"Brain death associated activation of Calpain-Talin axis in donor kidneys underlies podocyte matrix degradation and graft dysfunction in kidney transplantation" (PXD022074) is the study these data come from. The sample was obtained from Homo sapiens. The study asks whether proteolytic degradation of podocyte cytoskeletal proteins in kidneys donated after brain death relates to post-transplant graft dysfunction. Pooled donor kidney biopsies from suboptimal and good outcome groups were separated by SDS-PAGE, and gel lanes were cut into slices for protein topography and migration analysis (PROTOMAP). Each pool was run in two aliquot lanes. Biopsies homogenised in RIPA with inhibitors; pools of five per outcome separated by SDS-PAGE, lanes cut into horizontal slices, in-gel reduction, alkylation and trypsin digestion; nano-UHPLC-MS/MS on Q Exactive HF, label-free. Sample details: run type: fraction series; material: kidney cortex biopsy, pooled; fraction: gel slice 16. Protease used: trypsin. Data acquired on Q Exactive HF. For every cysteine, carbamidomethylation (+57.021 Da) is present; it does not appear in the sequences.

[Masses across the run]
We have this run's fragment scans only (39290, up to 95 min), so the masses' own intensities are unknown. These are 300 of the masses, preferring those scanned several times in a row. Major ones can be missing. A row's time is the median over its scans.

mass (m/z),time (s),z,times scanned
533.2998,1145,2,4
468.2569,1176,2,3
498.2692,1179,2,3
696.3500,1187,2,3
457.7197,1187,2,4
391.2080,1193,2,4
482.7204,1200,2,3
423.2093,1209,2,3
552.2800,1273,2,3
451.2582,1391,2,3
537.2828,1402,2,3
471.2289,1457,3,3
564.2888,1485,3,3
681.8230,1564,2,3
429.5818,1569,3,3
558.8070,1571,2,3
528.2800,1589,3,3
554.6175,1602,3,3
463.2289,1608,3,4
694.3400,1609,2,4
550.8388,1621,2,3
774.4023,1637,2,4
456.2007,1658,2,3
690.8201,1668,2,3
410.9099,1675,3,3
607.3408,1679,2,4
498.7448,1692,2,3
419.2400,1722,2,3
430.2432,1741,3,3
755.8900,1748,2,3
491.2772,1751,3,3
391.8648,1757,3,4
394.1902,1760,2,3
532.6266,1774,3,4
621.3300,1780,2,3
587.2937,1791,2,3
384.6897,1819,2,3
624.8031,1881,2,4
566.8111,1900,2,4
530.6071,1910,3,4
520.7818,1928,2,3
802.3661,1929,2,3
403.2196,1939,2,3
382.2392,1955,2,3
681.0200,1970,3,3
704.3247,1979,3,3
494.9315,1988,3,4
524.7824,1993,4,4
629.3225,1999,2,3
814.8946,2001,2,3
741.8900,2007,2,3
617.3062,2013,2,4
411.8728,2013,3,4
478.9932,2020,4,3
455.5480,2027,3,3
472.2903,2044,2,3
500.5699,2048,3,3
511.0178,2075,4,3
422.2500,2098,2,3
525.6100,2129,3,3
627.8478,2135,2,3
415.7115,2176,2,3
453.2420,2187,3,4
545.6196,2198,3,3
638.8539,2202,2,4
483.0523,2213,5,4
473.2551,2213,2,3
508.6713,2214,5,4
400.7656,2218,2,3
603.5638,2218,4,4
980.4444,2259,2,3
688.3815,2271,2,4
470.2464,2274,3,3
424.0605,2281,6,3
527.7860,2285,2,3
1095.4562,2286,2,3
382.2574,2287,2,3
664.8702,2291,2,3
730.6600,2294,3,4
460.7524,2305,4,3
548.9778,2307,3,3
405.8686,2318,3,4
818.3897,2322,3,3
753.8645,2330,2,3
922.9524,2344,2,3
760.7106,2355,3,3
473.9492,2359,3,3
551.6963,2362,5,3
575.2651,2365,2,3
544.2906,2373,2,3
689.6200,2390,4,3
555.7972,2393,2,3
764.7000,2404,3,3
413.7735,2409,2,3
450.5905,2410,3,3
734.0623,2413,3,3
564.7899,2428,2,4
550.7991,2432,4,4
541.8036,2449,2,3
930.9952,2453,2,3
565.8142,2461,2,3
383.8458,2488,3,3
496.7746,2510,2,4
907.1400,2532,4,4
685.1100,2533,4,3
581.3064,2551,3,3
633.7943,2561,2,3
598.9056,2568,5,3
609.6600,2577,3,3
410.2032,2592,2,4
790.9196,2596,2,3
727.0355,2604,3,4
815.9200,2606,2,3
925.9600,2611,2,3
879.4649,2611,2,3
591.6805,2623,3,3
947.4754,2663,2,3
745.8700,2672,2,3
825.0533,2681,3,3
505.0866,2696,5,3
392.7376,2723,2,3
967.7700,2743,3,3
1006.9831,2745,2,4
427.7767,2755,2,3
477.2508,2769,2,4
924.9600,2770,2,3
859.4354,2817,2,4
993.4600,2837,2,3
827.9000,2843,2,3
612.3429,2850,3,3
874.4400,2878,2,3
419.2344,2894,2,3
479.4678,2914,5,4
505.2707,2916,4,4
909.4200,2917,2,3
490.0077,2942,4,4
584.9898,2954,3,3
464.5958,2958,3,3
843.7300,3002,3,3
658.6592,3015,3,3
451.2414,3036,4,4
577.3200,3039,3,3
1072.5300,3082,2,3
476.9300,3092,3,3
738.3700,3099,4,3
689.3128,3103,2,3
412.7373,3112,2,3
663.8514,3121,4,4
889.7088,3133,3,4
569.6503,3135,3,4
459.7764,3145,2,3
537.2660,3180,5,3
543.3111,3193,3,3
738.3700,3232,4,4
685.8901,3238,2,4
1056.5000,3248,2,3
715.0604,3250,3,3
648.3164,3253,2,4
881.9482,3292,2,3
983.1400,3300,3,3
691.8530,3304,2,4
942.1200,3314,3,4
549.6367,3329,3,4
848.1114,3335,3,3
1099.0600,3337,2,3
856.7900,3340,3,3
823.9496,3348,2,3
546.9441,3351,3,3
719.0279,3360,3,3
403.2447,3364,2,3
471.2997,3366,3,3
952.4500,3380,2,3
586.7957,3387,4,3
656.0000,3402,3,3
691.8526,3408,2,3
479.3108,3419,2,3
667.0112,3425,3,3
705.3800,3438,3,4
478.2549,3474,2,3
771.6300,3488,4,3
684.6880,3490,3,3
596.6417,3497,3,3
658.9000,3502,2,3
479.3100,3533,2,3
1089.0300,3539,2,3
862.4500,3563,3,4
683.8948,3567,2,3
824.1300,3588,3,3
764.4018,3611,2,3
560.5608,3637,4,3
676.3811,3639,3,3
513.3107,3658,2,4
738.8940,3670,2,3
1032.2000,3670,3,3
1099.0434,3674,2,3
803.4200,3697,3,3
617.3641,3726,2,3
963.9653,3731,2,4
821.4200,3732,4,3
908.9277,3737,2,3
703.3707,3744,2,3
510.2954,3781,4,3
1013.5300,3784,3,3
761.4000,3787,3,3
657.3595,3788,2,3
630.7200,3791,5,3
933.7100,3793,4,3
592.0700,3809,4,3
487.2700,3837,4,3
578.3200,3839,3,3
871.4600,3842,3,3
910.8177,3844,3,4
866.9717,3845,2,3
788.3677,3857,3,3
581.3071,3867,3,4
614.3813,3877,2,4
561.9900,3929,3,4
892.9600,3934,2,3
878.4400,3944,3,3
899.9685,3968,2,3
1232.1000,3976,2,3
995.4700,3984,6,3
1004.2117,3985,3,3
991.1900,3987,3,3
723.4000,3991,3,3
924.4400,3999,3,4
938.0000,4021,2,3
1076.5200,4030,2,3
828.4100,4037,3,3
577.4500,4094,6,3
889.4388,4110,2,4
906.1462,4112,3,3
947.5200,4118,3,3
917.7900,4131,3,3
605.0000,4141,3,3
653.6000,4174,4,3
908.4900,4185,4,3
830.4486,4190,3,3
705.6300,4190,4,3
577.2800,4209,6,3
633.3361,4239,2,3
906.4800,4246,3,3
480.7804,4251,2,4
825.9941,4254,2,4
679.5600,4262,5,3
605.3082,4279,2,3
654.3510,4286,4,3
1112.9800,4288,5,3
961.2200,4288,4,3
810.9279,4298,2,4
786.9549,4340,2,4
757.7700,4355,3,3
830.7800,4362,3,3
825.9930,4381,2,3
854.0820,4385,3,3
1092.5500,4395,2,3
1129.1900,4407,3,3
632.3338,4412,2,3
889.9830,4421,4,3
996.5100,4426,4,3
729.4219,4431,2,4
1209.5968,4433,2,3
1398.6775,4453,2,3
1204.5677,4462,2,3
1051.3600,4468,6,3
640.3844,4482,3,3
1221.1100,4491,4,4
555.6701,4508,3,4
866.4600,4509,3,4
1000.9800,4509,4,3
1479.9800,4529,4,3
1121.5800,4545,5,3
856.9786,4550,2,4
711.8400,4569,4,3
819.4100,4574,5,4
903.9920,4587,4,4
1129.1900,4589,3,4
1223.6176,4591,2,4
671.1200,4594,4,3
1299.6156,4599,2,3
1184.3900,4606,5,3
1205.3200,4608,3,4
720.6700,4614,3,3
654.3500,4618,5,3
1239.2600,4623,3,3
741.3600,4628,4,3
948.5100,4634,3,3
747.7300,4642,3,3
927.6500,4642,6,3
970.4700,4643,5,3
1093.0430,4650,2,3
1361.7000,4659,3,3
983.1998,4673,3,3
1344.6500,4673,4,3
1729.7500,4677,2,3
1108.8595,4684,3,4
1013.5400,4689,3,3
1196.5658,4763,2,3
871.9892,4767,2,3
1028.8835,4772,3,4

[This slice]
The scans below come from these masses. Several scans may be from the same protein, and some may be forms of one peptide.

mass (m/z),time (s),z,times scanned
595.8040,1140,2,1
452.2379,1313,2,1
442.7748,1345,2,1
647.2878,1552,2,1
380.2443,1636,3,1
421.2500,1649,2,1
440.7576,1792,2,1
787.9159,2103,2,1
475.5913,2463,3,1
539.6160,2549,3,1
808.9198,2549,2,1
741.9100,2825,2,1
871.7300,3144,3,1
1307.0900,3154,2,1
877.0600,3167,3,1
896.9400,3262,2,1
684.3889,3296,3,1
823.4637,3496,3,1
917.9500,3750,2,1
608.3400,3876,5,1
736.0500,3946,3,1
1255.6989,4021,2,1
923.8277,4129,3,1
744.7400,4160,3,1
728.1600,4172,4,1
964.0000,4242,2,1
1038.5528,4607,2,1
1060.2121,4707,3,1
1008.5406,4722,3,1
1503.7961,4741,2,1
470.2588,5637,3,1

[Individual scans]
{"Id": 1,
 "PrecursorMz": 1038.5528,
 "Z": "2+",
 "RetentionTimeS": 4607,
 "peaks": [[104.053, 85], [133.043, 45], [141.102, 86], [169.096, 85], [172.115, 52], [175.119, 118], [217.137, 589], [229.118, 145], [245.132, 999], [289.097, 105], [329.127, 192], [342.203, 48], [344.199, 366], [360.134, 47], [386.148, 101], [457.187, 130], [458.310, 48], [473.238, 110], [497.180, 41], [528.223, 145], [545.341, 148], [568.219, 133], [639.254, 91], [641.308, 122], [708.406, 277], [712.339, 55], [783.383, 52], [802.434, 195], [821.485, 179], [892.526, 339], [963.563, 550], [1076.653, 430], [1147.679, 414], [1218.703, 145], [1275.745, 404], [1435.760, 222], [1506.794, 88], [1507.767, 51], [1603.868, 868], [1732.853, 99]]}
Ions assigned:
175.119: y_1
458.310: y_4
545.341: y_5
708.406: y_6
821.485: y_7
892.526: y_8
963.563: y_9
1076.653: y_10
1147.679: y_11
1218.703: y_12
1275.745: y_13
1435.760: y_14
1506.794: y_15
1603.868: y_16
802.434: y_16^2+
245.132: b_2
344.199: b_3
473.238: b_4
217.137: a_2
141.102: int(PA-CO)
169.096: int(PA)
229.118: int(VE)
289.097: int(ACG)
329.127: int(PAC)
342.203: int(LVE)
360.134: int(ACGA)
386.148: int(PACG)
457.187: int(PACGA)
528.223: int(PACGAA)
104.053: Imm-M
133.043: Imm-C(cam)
Peptide candidates: {"MLVEPACGAALAAIYSGLLR": "secure"}

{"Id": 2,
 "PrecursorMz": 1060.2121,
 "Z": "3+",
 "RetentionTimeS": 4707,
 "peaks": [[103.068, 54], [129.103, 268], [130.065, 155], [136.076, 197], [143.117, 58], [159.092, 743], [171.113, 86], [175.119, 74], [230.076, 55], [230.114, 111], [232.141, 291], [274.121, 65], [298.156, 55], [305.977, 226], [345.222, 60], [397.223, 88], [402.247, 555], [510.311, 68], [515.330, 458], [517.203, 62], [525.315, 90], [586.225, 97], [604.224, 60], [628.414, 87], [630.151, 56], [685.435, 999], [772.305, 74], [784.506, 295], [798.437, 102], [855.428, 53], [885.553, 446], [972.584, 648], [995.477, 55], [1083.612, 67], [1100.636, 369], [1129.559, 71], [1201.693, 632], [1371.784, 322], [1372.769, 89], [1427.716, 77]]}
Ions assigned:
175.119: y_1
232.141: y_2
345.222: y_3
402.247: y_4
515.330: y_5
628.414: y_6
685.435: y_7
784.506: y_8
885.553: y_9
972.584: y_10
1100.636: y_11
1201.693: y_12
1371.784: y_14
230.076: b_3
517.203: b_5
1427.716: b_12
1083.612: y_11-NH3
586.225: b_6-H2O
772.305: b_7-H2O
143.117: int(GL-CO)
171.113: int(GL)
230.114: int(TQ)
274.121: int(SW)
397.223: int(PLW)
510.311: int(PLWL)
525.315: int(WKPL)
136.076: Imm-Y
159.092: Imm-W
Peptide candidates: {"N(+0.98)GGWTSWKPLWLCGYGLTQSTVGIIGLGR": "probable"}

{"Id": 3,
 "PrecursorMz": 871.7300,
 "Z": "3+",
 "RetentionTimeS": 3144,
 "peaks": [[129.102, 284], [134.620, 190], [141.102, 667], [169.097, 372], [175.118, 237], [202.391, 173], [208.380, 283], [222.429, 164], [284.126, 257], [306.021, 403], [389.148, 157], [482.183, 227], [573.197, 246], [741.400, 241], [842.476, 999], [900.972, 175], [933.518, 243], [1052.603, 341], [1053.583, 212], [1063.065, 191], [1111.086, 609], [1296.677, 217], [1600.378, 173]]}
Ions assigned:
175.118: y_1
842.476: y_7
1052.603: y_9
1296.677: y_11
169.097: b_2
284.126: b_3
573.197: b_5
141.102: a_2
389.148: int(CEV)
Peptide candidates: {"(+26.02)-AADCEVEQWDSDEPIPAKELER": "uncertain"}

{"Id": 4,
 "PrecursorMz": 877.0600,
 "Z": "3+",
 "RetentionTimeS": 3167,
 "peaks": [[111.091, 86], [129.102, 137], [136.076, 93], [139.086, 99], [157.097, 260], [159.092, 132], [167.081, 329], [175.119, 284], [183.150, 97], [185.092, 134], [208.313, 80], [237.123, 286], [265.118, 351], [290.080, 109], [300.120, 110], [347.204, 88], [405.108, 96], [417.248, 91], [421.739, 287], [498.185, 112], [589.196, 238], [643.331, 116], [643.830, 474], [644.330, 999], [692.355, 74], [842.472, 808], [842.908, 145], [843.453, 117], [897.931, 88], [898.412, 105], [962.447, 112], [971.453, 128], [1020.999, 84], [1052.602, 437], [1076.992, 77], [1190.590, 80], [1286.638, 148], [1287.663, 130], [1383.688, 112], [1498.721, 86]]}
Ions assigned:
175.119: y_1
417.248: y_3
842.472: y_7
421.739: y_7^2+
1052.602: y_9
1383.688: y_12
692.355: y_12^2+
1498.721: y_13
842.908: y_14^2+
971.453: y_16^2+
1020.999: y_17^2+
185.092: b_2
300.120: b_3
589.196: b_5
897.931: y_15-H2O^2+
898.412: y_15-NH3^2+
962.447: y_16-H2O^2+
1076.992: y_18-NH3^2+
167.081: b_2-H2O
157.097: a_2
290.080: int(CE)
405.108: int(DCE)
159.092: Imm-W
Peptide candidates: {"(+42.01)-AADCEVEQWDSDEPIPAKELER": "probable"}

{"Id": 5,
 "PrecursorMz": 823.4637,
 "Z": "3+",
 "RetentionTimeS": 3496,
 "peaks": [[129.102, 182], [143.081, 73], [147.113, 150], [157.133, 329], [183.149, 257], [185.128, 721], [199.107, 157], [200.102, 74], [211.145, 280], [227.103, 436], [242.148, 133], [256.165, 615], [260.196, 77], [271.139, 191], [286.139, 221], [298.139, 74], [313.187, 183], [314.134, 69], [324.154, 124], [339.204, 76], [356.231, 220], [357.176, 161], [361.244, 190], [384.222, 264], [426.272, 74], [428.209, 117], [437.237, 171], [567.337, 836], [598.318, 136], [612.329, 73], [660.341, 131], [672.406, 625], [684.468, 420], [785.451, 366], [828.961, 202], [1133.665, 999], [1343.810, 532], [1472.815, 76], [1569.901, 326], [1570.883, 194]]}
Ions assigned:
147.113: y_1
260.196: y_2
361.244: y_3
684.468: y_6
1133.665: y_10
567.337: y_10^2+
1343.810: y_12
672.406: y_12^2+
1569.901: y_14
785.451: y_14^2+
828.961: y_15^2+
185.128: b_2
256.165: b_3
384.222: b_5
612.329: b_7
129.102: y_1-H2O
157.133: a_2
356.231: a_5
143.081: int(AA)
183.149: int(PL-CO)
199.107: int(PT)
200.102: int(AAG)
211.145: int(PL)
227.103: int(PE)
242.148: int(AGL)
271.139: int(AAAG)
286.139: int(GLD)
313.187: int(AAGL)
314.134: int(SPE)
324.154: int(PEP)
357.176: int(AGLD)
437.237: int(PEPL)
660.341: int(PLPTNH)
Peptide candidates: {"IAAAGLDVTSPEPLPTNHPLLTLK": "secure"}

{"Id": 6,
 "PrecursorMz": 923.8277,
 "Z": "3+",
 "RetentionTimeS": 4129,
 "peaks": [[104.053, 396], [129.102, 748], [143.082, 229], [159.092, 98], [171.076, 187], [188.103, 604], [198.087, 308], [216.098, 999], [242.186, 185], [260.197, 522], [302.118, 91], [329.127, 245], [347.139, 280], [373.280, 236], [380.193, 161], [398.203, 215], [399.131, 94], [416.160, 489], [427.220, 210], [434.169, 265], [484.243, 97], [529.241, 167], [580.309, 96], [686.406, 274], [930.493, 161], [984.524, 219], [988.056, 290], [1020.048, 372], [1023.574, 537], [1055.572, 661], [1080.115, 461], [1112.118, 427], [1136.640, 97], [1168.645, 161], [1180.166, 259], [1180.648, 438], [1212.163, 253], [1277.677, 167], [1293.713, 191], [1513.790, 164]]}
Ions assigned:
260.197: y_2
373.280: y_3
686.406: y_6
930.493: y_8
1513.790: y_14
984.524: y_18^2+
1020.048: y_19^2+
1055.572: y_20^2+
1112.118: y_21^2+
1168.645: y_22^2+
1212.163: y_23^2+
1277.677: y_24^2+
216.098: b_2
347.139: b_3
434.169: b_4
242.186: y_2-H2O
988.056: y_19-CH4SO^2+
1023.574: y_20-CH4SO^2+
1080.115: y_21-CH4SO^2+
1180.166: y_23-CH4SO^2+
198.087: b_2-H2O
329.127: b_3-H2O
416.160: b_4-H2O
529.241: b_5-H2O
188.103: a_2
143.082: int(AA)
427.220: int(PSEL)
104.053: Imm-M
Peptide candidates: {"NTMSLLAANNLLAGLRGEPM(+15.99)PSELKL": "probable"}

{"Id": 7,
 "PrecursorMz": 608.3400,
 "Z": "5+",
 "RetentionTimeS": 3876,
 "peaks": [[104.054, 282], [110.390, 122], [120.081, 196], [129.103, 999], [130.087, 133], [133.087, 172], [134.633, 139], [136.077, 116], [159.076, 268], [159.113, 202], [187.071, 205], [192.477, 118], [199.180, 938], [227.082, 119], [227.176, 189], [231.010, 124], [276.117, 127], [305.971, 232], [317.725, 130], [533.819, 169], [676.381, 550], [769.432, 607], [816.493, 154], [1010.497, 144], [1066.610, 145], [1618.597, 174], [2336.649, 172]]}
Ions assigned:
816.493: y_7
1066.610: y_9
533.819: y_9^2+
676.381: y_12^2+
769.432: y_14^2+
227.176: b_2
129.103: y_1-H2O
130.087: y_1-NH3
199.180: a_2
159.076: int(DA-CO)
187.071: int(DA)
104.054: Imm-M
Peptide candidates: {"ILDAAGAN(+0.98)LKVISTMSVGIDHLALDEIKK isolated at M+1": "outside chance", "ILDAAGANLKVISTMSVGIDHLALDEIKK isolated at M+2": "outside chance"}
The extra dalton could be deamidation or an isotope peak.

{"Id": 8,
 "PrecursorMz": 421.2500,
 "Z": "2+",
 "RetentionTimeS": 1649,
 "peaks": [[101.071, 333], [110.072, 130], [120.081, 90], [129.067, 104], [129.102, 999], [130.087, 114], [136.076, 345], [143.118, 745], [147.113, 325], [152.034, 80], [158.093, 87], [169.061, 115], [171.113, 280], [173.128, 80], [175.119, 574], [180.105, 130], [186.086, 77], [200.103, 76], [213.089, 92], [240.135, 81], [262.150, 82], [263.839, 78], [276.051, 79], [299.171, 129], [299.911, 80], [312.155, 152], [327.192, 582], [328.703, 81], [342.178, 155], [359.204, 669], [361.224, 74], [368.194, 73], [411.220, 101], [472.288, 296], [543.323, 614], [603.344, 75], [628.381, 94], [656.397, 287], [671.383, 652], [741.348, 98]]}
Ions assigned:
175.119: y_1
262.150: y_2
359.204: y_3
472.288: y_4
543.323: y_5
671.383: y_6
171.113: b_2
299.171: b_3
158.093: y_1-NH3
342.178: y_3-NH3
327.192: y_6-H2O^2+
143.118: a_2
200.103: int(QA)
101.071: Imm-Q
Peptide candidates: {"AVQALPSR": "probable"}

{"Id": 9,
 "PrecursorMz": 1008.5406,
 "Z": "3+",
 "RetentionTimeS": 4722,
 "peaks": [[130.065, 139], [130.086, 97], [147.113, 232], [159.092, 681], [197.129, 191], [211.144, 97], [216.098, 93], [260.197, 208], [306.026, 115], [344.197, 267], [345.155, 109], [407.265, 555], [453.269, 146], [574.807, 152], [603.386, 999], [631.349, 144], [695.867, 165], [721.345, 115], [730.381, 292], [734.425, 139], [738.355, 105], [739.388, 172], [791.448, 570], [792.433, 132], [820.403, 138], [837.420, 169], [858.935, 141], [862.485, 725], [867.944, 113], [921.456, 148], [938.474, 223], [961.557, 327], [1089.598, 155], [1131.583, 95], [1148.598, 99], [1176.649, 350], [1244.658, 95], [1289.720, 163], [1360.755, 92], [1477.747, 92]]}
Ions assigned:
147.113: y_1
260.197: y_2
407.265: y_3
603.386: y_5
734.425: y_6
791.448: y_7
862.485: y_8
961.557: y_9
1089.598: y_10
1176.649: y_11
1289.720: y_12
1360.755: y_13
738.355: b_6
837.420: b_7
938.474: b_8
1148.598: b_10
574.807: b_10^2+
631.349: b_11^2+
695.867: b_12^2+
1477.747: b_13
739.388: b_13^2+
867.944: b_15^2+
130.086: y_1-NH3
820.403: b_7-NH3
921.456: b_8-NH3
1131.583: b_10-NH3
1244.658: b_11-NH3
730.381: b_13-H2O^2+
858.935: b_15-H2O^2+
197.129: int(PV)
211.144: int(PL)
216.098: int(SQ)
344.197: int(PVF)
345.155: int(SWA)
453.269: int(PLLE)
159.092: Imm-W
Peptide candidates: {"QEPFHVVTPLLESWALSQVAGMPVFLK": "secure"}

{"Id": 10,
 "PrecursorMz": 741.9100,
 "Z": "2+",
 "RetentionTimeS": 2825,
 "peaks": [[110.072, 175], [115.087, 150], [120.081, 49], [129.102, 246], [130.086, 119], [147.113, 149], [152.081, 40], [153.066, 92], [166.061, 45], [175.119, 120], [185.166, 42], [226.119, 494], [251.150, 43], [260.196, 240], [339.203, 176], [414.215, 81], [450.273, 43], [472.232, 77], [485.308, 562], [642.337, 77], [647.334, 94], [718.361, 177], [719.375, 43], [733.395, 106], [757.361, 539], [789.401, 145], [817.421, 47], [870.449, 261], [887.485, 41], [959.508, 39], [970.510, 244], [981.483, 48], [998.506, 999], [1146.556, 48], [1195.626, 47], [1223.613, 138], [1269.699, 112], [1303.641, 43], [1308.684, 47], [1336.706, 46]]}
Ions assigned:
147.113: y_1
260.196: y_2
485.308: y_4
472.232: b_3
642.337: b_5
757.361: b_6
870.449: b_7
998.506: b_8
1223.613: b_10
1336.706: b_11
129.102: y_1-H2O
130.086: y_1-NH3
1308.684: y_11-H2O
981.483: b_8-NH3
970.510: a_8
1195.626: a_10
733.395: p-NH3^2+
226.119: int(QP)
339.203: int(LQP)
Peptide candidates: {"RWEVADLQPQLK": "secure"}

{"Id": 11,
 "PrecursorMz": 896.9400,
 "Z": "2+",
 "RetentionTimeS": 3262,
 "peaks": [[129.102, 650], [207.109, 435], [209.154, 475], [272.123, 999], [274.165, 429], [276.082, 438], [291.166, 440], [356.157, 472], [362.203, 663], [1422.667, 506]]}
Ions assigned:
291.166: y_3
362.203: y_4
1422.667: y_13
272.123: b_3
129.102: y_1-H2O
Peptide candidates: {"GDVVNQDDLYQALASGK": "probable"}

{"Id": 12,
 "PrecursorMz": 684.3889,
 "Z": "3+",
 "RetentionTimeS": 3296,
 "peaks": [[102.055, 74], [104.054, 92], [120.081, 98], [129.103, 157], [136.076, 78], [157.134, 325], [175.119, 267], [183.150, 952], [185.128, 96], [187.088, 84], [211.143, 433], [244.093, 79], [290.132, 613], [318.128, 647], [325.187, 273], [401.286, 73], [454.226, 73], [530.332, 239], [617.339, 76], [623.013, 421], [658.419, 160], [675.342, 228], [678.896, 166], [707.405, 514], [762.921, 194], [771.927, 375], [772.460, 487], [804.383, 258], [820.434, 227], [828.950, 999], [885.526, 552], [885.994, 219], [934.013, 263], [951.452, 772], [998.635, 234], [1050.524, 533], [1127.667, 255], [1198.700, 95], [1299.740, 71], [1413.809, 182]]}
Ions assigned:
175.119: y_1
401.286: y_3
530.332: y_4
658.419: y_5
772.460: y_6
998.635: y_8
1127.667: y_9
1198.700: y_10
1299.740: y_11
678.896: y_12^2+
1413.809: y_13
707.405: y_13^2+
771.927: y_14^2+
828.950: y_15^2+
934.013: y_17^2+
623.013: y_17^3+
185.128: b_2
762.921: y_14-H2O^2+
820.434: y_15-NH3^2+
157.134: a_2
183.150: int(PL-CO)
211.143: int(PL)
244.093: int(NE)
325.187: int(PLN)
454.226: int(PLNE)
102.055: Imm-E
Peptide candidates: {"LAPLNEGGTAELLNKEILR": "secure"}

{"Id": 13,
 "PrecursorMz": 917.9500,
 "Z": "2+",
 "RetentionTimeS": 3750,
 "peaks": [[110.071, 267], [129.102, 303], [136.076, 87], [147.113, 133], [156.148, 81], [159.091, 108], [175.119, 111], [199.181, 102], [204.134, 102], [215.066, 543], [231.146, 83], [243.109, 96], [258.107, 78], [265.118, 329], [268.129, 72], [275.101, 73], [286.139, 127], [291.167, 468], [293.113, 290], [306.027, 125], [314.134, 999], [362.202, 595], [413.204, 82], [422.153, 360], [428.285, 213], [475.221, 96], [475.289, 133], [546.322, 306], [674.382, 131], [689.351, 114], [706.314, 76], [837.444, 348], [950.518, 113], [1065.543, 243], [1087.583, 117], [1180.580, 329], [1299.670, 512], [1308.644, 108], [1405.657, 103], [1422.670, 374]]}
Compared with scan 11, this peptide measures about 42.02 Da heavier. Recurring here: scan 11's y_3, y_4 and y_13. Shifted by that mass: scan 11's b_3 to 314.134.
Ions assigned:
147.113: y_1
204.134: y_2
291.167: y_3
362.202: y_4
475.289: y_5
546.322: y_6
674.382: y_7
837.444: y_8
950.518: y_9
1065.543: y_10
1180.580: y_11
1308.644: y_12
1422.670: y_13
215.066: b_2
314.134: b_3
413.204: b_4
129.102: y_1-H2O
1405.657: y_13-NH3
286.139: a_3
243.109: int(NQ)
136.076: Imm-Y
Peptide candidates: {"(+42.01)-GDVVNQDDLYQALASGK": "probable"}

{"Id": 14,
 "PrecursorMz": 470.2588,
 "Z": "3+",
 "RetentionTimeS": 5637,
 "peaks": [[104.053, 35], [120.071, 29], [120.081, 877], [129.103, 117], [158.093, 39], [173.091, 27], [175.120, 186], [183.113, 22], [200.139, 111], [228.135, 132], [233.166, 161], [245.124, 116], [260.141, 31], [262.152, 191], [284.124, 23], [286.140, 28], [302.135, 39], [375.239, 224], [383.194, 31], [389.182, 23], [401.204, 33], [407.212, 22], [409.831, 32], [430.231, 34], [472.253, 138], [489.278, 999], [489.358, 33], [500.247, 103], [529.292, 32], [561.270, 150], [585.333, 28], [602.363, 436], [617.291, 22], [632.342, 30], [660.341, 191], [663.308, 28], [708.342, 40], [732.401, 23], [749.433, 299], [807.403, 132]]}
Ions assigned:
175.120: y_1
262.152: y_2
375.239: y_3
489.278: y_4
602.363: y_5
749.433: y_6
260.141: b_2
389.182: b_3
561.270: b_5
660.341: b_6
807.403: b_7
158.093: y_1-NH3
245.124: y_2-NH3
472.253: y_4-NH3
585.333: y_5-NH3
732.401: y_6-NH3
632.342: a_6
173.091: int(TA)
200.139: int(IN-CO)
228.135: int(IN)
284.124: int(ETA-H2O)
302.135: int(ETA)
401.204: int(ETAV)
430.231: int(KETA)
104.053: Imm-M
120.081: Imm-F
Peptide candidates: {"MKETAVFINISR": "secure"}

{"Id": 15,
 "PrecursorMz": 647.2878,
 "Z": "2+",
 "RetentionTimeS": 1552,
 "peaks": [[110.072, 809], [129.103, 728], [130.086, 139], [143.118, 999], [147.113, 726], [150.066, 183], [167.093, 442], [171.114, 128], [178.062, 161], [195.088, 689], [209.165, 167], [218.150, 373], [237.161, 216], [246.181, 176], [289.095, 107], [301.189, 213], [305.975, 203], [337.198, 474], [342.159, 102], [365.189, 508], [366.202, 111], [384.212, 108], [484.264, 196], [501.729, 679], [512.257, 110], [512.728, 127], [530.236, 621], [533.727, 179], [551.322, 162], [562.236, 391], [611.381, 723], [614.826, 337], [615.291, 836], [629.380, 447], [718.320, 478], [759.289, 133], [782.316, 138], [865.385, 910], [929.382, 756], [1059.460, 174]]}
Ions assigned:
147.113: y_1
218.150: y_2
782.316: y_6
533.727: y_8^2+
562.236: y_9^2+
171.114: b_2
365.189: b_4
512.257: b_5
929.382: b_8
129.103: y_1-H2O
130.086: y_1-NH3
301.189: y_3-CH4SO
718.320: y_6-CH4SO
865.385: y_7-CH4SO
501.729: y_8-CH4SO^2+
1059.460: y_9-CH4SO
530.236: y_9-CH4SO^2+
143.118: a_2
337.198: a_4
484.264: a_5
615.291: p-CH4SO^2+
110.072: Imm-H
Peptide candidates: {"GIGHFCQEM(+15.99)AK": "secure"}

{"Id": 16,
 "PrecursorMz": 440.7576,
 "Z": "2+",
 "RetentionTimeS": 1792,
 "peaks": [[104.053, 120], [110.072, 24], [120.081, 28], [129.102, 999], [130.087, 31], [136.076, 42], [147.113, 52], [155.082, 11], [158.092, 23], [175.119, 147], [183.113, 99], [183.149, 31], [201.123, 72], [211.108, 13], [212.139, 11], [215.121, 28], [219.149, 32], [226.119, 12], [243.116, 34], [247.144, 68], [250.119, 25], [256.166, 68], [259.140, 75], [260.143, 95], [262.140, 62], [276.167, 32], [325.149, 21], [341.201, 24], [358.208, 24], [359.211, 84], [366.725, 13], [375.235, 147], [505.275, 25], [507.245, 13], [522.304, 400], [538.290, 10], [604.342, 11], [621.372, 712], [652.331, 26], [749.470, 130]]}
Ions assigned:
175.119: y_1
276.167: y_2
375.235: y_3
522.304: y_4
621.372: y_5
749.470: y_6
260.143: b_2
359.211: b_3
158.092: y_1-NH3
259.140: y_2-NH3
358.208: y_3-NH3
505.275: y_4-NH3
604.342: y_5-NH3
366.725: y_6-NH3^2+
243.116: b_2-NH3
341.201: b_3-H2O
183.113: int(VT-H2O)
201.123: int(VT)
219.149: int(VF-CO)
247.144: int(VF)
104.053: Imm-M
120.081: Imm-F
Peptide candidates: {"MKVFVTR": "secure"}

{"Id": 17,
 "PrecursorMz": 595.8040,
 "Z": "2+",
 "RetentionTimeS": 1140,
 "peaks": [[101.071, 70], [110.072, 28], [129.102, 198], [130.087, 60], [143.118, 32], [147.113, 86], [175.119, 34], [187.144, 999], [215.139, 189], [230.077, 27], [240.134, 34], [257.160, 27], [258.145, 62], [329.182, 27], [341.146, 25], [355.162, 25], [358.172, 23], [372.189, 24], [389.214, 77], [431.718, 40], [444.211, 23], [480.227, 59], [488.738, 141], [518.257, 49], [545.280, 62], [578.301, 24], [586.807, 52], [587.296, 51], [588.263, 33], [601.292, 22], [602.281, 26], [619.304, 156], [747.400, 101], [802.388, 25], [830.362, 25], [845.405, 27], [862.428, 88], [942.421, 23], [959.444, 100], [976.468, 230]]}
Ions assigned:
147.113: y_1
389.214: y_3
518.257: y_4
619.304: y_5
747.400: y_6
862.428: y_7
431.718: y_7^2+
976.468: y_8
488.738: y_8^2+
545.280: y_9^2+
215.139: b_2
329.182: b_3
444.211: b_4
802.388: b_7
129.102: y_1-H2O
130.087: y_1-NH3
257.160: y_2-H2O
258.145: y_2-NH3
372.189: y_3-NH3
601.292: y_5-H2O
602.281: y_5-NH3
845.405: y_7-NH3
959.444: y_8-NH3
480.227: y_8-NH3^2+
187.144: a_2
587.296: p-NH3^2+
230.077: int(ND)
358.172: int(NDK)
101.071: Imm-Q
Peptide candidates: {"TLNDKTENQK": "secure"}

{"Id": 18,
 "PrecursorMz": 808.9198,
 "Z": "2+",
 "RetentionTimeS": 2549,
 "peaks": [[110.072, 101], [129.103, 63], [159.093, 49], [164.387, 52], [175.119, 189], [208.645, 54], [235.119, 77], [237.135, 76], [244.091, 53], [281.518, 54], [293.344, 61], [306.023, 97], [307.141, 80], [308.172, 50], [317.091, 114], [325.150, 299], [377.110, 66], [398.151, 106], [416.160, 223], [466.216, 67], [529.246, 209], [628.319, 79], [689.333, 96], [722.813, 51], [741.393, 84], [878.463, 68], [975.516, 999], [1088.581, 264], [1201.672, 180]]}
Ions assigned:
175.119: y_1
628.319: y_6
741.393: y_7
878.463: y_8
975.516: y_9
1088.581: y_10
1201.672: y_11
317.091: b_2
416.160: b_3
529.246: b_4
398.151: b_3-H2O
235.119: int(PH)
308.172: int(HIG)
110.072: Imm-H
Peptide candidates: {"(+42.01)-NCVILPHIGSATHR": "probable"}

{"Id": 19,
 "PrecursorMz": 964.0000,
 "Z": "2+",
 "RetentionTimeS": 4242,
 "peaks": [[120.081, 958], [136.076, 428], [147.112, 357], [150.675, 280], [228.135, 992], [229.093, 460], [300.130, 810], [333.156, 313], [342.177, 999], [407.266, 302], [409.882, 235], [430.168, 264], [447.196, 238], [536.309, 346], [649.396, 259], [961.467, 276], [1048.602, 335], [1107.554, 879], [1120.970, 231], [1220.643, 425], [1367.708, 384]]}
Ions assigned:
147.112: y_1
407.266: y_3
536.309: y_4
649.396: y_5
1107.554: y_9
1220.643: y_10
1367.708: y_11
228.135: b_2
342.177: b_3
229.093: int(NN)
300.130: int(NNA)
333.156: int(NAF)
447.196: int(NNAF)
120.081: Imm-F
Peptide candidates: {"INNAFFLNDQTLEFLK": "secure"}

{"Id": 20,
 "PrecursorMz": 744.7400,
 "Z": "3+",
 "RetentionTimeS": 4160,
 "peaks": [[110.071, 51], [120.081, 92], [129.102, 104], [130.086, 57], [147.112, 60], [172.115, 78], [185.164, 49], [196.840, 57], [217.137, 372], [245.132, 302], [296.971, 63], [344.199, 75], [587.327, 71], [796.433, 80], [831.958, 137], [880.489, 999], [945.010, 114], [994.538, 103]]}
Relative to scan 1, the neutral mass is about 156.11 Da heavier. Recurring here: that scan's b_2 and b_3. Moved by the same mass, divided by the ion's charge: scan 1's y_16^2+ to 880.489 (y_17^2+ here).
Ions assigned:
796.433: y_15^2+
831.958: y_16^2+
880.489: y_17^2+
945.010: y_18^2+
994.538: y_19^2+
245.132: b_2
344.199: b_3
217.137: a_2
Peptide candidates: {"MLVEPACGAALAAIYSGLLRR": "probable"}

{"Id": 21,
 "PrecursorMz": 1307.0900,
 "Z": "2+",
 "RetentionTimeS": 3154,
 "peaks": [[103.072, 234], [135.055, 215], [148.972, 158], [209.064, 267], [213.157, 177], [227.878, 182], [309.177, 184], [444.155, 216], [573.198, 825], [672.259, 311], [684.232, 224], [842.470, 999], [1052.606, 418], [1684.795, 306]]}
Ions assigned:
842.470: y_7
1052.606: y_9
1684.795: y_14
444.155: b_4
573.198: b_5
672.259: b_6
Peptide candidates: {"(+26.02)-AADCEVEQWDSDEPIPAKELER": "uncertain"}

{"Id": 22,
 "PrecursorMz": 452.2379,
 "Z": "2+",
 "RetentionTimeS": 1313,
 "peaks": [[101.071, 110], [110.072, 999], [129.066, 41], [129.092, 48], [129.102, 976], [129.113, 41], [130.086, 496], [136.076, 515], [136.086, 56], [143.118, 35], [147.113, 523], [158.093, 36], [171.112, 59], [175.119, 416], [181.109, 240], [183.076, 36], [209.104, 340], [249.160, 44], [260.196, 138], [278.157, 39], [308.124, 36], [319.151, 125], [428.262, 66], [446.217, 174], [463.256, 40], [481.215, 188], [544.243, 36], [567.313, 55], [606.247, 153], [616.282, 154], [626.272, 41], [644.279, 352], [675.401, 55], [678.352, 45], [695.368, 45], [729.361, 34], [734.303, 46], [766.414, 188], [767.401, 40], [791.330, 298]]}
Ions assigned:
147.113: y_1
260.196: y_2
567.313: y_5
695.368: y_6
766.414: y_7
209.104: b_2
481.215: b_5
644.279: b_6
129.102: y_1-H2O
130.086: y_1-NH3
463.256: y_4-NH3
678.352: y_6-NH3
319.151: b_3-H2O
626.272: b_6-H2O
181.109: a_2
616.282: a_6
308.124: int(SGY)
101.071: Imm-Q
110.072: Imm-H
136.076: Imm-Y
Peptide candidates: {"HAQSGYLK": "secure"}

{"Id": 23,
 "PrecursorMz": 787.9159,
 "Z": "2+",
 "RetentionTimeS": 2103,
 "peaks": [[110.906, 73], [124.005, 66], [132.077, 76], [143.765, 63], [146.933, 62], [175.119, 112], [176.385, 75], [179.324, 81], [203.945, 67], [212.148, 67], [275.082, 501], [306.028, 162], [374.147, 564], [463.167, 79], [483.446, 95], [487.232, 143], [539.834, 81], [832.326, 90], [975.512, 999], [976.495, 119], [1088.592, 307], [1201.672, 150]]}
Relative to scan 18, this peptide measures about 42.01 Da lighter. Recurring here: scan 18's y_1, y_9, y_10 and y_11. Shifted by that mass: that scan's b_2 to 275.082, b_3 to 374.147, b_4 to 487.232.
Ions assigned:
175.119: y_1
975.512: y_9
1088.592: y_10
1201.672: y_11
275.082: b_2
374.147: b_3
487.232: b_4
Peptide candidates: {"NCVILPHIGSATHR": "probable"}

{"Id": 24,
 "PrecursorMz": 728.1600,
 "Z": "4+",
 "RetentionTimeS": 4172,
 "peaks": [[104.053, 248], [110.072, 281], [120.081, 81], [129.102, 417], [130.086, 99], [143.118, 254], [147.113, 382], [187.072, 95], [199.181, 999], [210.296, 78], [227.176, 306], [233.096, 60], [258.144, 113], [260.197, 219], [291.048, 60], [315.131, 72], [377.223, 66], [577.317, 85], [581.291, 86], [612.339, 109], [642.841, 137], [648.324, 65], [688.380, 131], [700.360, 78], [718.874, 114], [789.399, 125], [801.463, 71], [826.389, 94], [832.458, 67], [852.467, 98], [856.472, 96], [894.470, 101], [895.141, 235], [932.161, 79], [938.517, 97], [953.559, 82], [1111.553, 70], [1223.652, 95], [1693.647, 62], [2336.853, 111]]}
Ions assigned:
147.113: y_1
260.197: y_2
688.380: y_6
801.463: y_7
938.517: y_8
1223.652: y_11
832.458: y_24^3+
894.470: y_26^3+
932.161: y_27^3+
227.176: b_2
612.339: b_7
129.102: y_1-H2O
130.086: y_1-NH3
199.181: a_2
104.053: Imm-M
110.072: Imm-H
Peptide candidates: {"ILDAAGANLKVISTMSVGIDHLALDEIK isolated at M+2": "probable", "ILDAAGAN(+0.98)LKVISTMSVGIDHLALDEIK isolated at M+1": "outside chance"}
The extra dalton could be deamidation or an isotope peak.

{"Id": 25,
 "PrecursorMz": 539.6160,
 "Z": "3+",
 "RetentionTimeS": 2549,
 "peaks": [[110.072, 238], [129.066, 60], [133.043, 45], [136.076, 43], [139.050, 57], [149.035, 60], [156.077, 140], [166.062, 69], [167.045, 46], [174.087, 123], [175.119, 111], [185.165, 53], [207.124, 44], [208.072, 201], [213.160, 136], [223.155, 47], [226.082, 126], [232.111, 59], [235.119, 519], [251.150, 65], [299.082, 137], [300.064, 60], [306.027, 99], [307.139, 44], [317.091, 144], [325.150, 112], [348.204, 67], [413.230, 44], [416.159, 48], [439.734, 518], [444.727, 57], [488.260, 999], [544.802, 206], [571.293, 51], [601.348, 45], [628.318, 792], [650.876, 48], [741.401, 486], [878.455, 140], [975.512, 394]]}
The same neutral mass as scan 18, in a different charge state and at about the same time. Recurring here: that scan's b_2, b_3, y_1, y_6, y_7, y_8 and y_9.
Ions assigned:
175.119: y_1
413.230: y_3
571.293: y_5
628.318: y_6
741.401: y_7
878.455: y_8
439.734: y_8^2+
975.512: y_9
488.260: y_9^2+
544.802: y_10^2+
601.348: y_11^2+
650.876: y_12^2+
317.091: b_2
416.159: b_3
299.082: b_2-H2O
300.064: b_2-NH3
129.066: a_1
185.165: int(VI-CO)
207.124: int(PH-CO)
213.160: int(VI)
223.155: int(HI-CO)
235.119: int(PH)
251.150: int(HI)
348.204: int(LPH)
110.072: Imm-H
133.043: Imm-C(cam)
Peptide candidates: {"(+42.01)-NCVILPHIGSATHR": "favoured"}

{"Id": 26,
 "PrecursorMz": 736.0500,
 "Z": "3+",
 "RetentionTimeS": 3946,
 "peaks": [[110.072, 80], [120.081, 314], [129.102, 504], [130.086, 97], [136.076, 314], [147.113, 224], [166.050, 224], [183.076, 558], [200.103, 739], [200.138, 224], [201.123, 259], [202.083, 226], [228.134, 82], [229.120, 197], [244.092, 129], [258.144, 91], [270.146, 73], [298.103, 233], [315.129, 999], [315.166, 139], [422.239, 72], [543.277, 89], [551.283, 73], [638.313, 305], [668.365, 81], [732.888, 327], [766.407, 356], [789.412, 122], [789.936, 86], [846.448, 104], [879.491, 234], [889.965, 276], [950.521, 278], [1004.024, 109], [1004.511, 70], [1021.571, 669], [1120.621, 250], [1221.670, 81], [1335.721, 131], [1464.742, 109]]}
Ions assigned:
147.113: y_1
422.239: y_3
551.283: y_4
638.313: y_5
766.407: y_6
879.491: y_7
950.521: y_8
1021.571: y_9
1120.621: y_10
1221.670: y_11
1335.721: y_12
668.365: y_12^2+
732.888: y_13^2+
846.448: y_15^2+
889.965: y_16^2+
1004.024: y_18^2+
200.103: b_2
315.129: b_3
129.102: y_1-H2O
130.086: y_1-NH3
258.144: y_2-NH3
183.076: b_2-NH3
298.103: b_3-NH3
200.138: int(NL-CO)
201.123: int(LS)
202.083: int(SN)
228.134: int(NL)
229.120: int(DL)
244.092: int(QD)
315.166: int(LSN)
120.081: Imm-F
Peptide candidates: {"AQDLSNLENTVAALKSEFQK": "secure"}

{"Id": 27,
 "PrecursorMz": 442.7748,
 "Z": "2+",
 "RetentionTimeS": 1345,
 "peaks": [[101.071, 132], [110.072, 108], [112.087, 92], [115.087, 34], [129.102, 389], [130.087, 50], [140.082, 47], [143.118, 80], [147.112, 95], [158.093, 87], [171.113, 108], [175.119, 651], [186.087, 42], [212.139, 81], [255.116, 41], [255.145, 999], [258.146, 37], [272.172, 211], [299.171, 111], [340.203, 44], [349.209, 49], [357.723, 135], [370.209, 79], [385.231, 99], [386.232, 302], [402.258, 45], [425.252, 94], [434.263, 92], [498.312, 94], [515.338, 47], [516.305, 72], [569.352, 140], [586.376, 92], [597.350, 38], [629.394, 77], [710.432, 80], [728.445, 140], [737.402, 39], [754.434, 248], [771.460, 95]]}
Ions assigned:
175.119: y_1
402.258: y_3
515.338: y_4
586.376: y_5
357.723: y_6^2+
771.460: y_7
386.232: y_7^2+
171.113: b_2
299.171: b_3
370.209: b_4
710.432: b_7
158.093: y_1-NH3
385.231: y_3-NH3
498.312: y_4-NH3
569.352: y_5-NH3
349.209: y_6-NH3^2+
754.434: y_7-NH3
143.118: a_2
434.263: p-NH3^2+
186.087: int(GQ)
101.071: Imm-Q
112.087: Imm-R-NH3
Peptide candidates: {"IGQAIARR": "probable", "LGQAIARR": "outside chance"}
I/L variants: identical fragment masses.

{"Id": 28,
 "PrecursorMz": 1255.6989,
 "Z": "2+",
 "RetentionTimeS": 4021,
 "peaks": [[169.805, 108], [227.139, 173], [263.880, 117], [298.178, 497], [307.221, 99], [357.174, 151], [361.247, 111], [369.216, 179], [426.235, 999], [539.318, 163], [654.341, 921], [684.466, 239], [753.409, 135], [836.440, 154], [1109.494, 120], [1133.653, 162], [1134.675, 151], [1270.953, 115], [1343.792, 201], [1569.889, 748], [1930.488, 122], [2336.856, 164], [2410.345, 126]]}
Relative to scan 5, the neutral mass is about 42.01 Da heavier. Recurring here: that scan's y_3, y_6, y_10, y_12 and y_14. Shifted by that mass: scan 5's b_2 to 227.139, b_3 to 298.178, b_5 to 426.235, b_7 to 654.341.
Ions assigned:
361.247: y_3
684.466: y_6
1133.653: y_10
1343.792: y_12
1569.889: y_14
227.139: b_2
298.178: b_3
369.216: b_4
426.235: b_5
539.318: b_6
654.341: b_7
753.409: b_8
836.440: b_9-H2O
357.174: int(AGLD)
Peptide candidates: {"(+42.01)-IAAAGLDVTSPEPLPTNHPLLTLK": "probable"}

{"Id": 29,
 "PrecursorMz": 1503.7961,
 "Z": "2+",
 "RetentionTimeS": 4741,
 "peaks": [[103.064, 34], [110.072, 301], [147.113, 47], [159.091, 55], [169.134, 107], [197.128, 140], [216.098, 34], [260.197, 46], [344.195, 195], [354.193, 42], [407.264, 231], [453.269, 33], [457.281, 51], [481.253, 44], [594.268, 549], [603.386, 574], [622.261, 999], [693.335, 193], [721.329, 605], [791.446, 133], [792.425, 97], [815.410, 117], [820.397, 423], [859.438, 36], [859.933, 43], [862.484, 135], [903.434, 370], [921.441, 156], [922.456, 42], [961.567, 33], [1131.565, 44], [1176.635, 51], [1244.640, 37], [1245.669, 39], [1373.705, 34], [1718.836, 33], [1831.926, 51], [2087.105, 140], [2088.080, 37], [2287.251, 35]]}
Relative to scan 9, the neutral mass is about 17.02 Da lighter. The peaks in common include that scan's y_1, y_2, y_3, y_5, y_7, y_8 and y_11. Moved by the same mass, divided by the ion's charge: that scan's b_6 to 721.329, b_7 to 820.397, b_8 to 921.441, b_15^2+ to 859.438.
Ions assigned:
147.113: y_1
260.197: y_2
407.264: y_3
603.386: y_5
791.446: y_7
862.484: y_8
1176.635: y_11
622.261: b_5
721.329: b_6
820.397: b_7
921.441: b_8
1373.705: b_12
859.438: b_15^2+
903.434: b_8-H2O
594.268: a_5
693.335: a_6
169.134: int(PV-CO)
197.128: int(PV)
216.098: int(SQ)
344.195: int(PVF)
453.269: int(PLLE)
457.281: int(PVFL)
481.253: int(PFHV)
110.072: Imm-H
159.091: Imm-W
859.933: b_15^2+ M+1
Peptide candidates: {"(-17.03)-QEPFHVVTPLLESWALSQVAGMPVFLK": "secure"}

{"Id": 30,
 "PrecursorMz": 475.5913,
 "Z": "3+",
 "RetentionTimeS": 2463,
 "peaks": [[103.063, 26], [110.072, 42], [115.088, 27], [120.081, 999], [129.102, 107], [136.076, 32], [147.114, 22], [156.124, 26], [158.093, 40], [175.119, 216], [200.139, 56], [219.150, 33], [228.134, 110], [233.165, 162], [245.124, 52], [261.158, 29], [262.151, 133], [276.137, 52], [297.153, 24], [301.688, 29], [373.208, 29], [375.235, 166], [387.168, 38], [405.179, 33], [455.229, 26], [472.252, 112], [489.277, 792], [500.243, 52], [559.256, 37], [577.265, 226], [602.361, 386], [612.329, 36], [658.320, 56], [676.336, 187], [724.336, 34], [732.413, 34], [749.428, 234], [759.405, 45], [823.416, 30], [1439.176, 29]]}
Relative to scan 14, this peptide measures about 16.00 Da heavier. Shared peaks include that scan's y_1, y_2, y_3, y_4, y_5 and y_6. Moved by the same mass: scan 14's b_2 to 276.137, b_3 to 405.179, b_5 to 577.265, b_6 to 676.336.
Ions assigned:
175.119: y_1
262.151: y_2
375.235: y_3
489.277: y_4
602.361: y_5
301.688: y_5^2+
749.428: y_6
276.137: b_2
405.179: b_3
577.265: b_5
676.336: b_6
158.093: y_1-NH3
245.124: y_2-NH3
472.252: y_4-NH3
387.168: b_3-H2O
559.256: b_5-H2O
658.320: b_6-H2O
759.405: b_7-CH4SO
200.139: int(IN-CO)
228.134: int(IN)
233.165: int(FI-CO)
261.158: int(FI)
120.081: Imm-F
Peptide candidates: {"M(+15.99)KETAVFINISR": "secure"}

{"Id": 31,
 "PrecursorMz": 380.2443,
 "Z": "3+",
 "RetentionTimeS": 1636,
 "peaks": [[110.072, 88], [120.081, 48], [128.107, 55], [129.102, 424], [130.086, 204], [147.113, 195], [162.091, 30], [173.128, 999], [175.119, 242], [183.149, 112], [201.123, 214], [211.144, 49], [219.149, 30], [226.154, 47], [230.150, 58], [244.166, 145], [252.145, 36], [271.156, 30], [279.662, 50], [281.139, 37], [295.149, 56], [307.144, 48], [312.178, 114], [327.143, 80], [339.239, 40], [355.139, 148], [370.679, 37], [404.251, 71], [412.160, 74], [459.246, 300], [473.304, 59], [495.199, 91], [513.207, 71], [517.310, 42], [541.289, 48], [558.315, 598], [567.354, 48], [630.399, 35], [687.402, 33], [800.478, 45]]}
Ions assigned:
147.113: y_1
244.166: y_2
473.304: y_4
687.402: y_6
800.478: y_7
226.154: b_2
339.239: b_3
567.354: b_5
129.102: y_1-H2O
130.086: y_1-NH3
Peptide candidates: {"KPILDVTKPK": "secure"}

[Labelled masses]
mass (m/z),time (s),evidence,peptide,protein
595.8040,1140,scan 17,TLNDKTENQK,LZTFL1
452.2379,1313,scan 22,HAQSGYLK,STX16
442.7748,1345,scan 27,IGQAIARR,GRHPR
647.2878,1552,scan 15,GIGHFCQEM(+15.99)AK,SDSL
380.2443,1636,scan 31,KPILDVTKPK,LZTFL1
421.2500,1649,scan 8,AVQALPSR,STX16
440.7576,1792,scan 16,MKVFVTR,GRHPR
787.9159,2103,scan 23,NCVILPHIGSATHR,GRHPR
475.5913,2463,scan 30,M(+15.99)KETAVFINISR,GRHPR
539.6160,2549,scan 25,(+42.01)-NCVILPHIGSATHR (uncertain),"GRHPR, if the peptide is right"
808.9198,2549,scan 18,(+42.01)-NCVILPHIGSATHR,GRHPR
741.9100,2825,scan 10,RWEVADLQPQLK,UQCRC2
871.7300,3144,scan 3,(+26.02)-AADCEVEQWDSDEPIPAKELER (only a guess),"GRHPR, if the peptide is right"
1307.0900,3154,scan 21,(+26.02)-AADCEVEQWDSDEPIPAKELER (only a guess),"GRHPR, if the peptide is right"
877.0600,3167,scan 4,(+42.01)-AADCEVEQWDSDEPIPAKELER,GRHPR
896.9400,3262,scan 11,GDVVNQDDLYQALASGK,GRHPR
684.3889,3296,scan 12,LAPLNEGGTAELLNKEILR,LZTFL1
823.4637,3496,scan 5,IAAAGLDVTSPEPLPTNHPLLTLK,GRHPR
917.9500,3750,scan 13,(+42.01)-GDVVNQDDLYQALASGK,GRHPR
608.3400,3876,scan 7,ILDAAGAN(+0.98)LKVISTMSVGIDHLALDEIKK isolated at M+1 (only a guess),"GRHPR, if the peptide is right"
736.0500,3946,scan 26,AQDLSNLENTVAALKSEFQK,LZTFL1
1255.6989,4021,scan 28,(+42.01)-IAAAGLDVTSPEPLPTNHPLLTLK,GRHPR
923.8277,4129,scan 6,NTMSLLAANNLLAGLRGEPM(+15.99)PSELKL,GRHPR
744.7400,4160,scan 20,MLVEPACGAALAAIYSGLLRR,SDSL
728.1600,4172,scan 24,ILDAAGANLKVISTMSVGIDHLALDEIK isolated at M+2,GRHPR
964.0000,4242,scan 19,INNAFFLNDQTLEFLK,CLTRN
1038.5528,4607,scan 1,MLVEPACGAALAAIYSGLLR,SDSL
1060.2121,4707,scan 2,N(+0.98)GGWTSWKPLWLCGYGLTQSTVGIIGLGR,GRHPR
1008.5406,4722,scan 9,QEPFHVVTPLLESWALSQVAGMPVFLK,SDSL
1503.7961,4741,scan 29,(-17.03)-QEPFHVVTPLLESWALSQVAGMPVFLK,SDSL
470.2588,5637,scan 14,MKETAVFINISR,GRHPR

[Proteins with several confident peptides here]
- Scans 1, 9, 15, 20 and 29: 4 peptides of Serine dehydratase-like (SDSL, Q96GA7). These scans cover residues 11-37, 51-61 and 270-290 of its 329 residues.
- Scans 2, 4, 5, 6, 11, 13, 14, 16, 18, 23, 24, 27, 28 and 30: 10 peptides of Glyoxylate reductase/hydroxypyruvate reductase (GRHPR, Q9UBQ7). These scans cover residues 7-13, 26-47, 67-94, 135-171, 234-300 and 303-328 of its 328 residues. Scans 3, 7, 21 and 25 may belong here too.
- Scans 8 and 22: 2 peptides of Syntaxin-16 (STX16, O14662). These scans cover residues 139-146 and 178-185 of its 325 residues.
- Scans 12, 17, 26 and 31: 4 peptides of Leucine zipper transcription factor-like protein 1 (LZTFL1, Q9NQ48). These scans cover residues 128-156 and 205-234 of its 299 residues.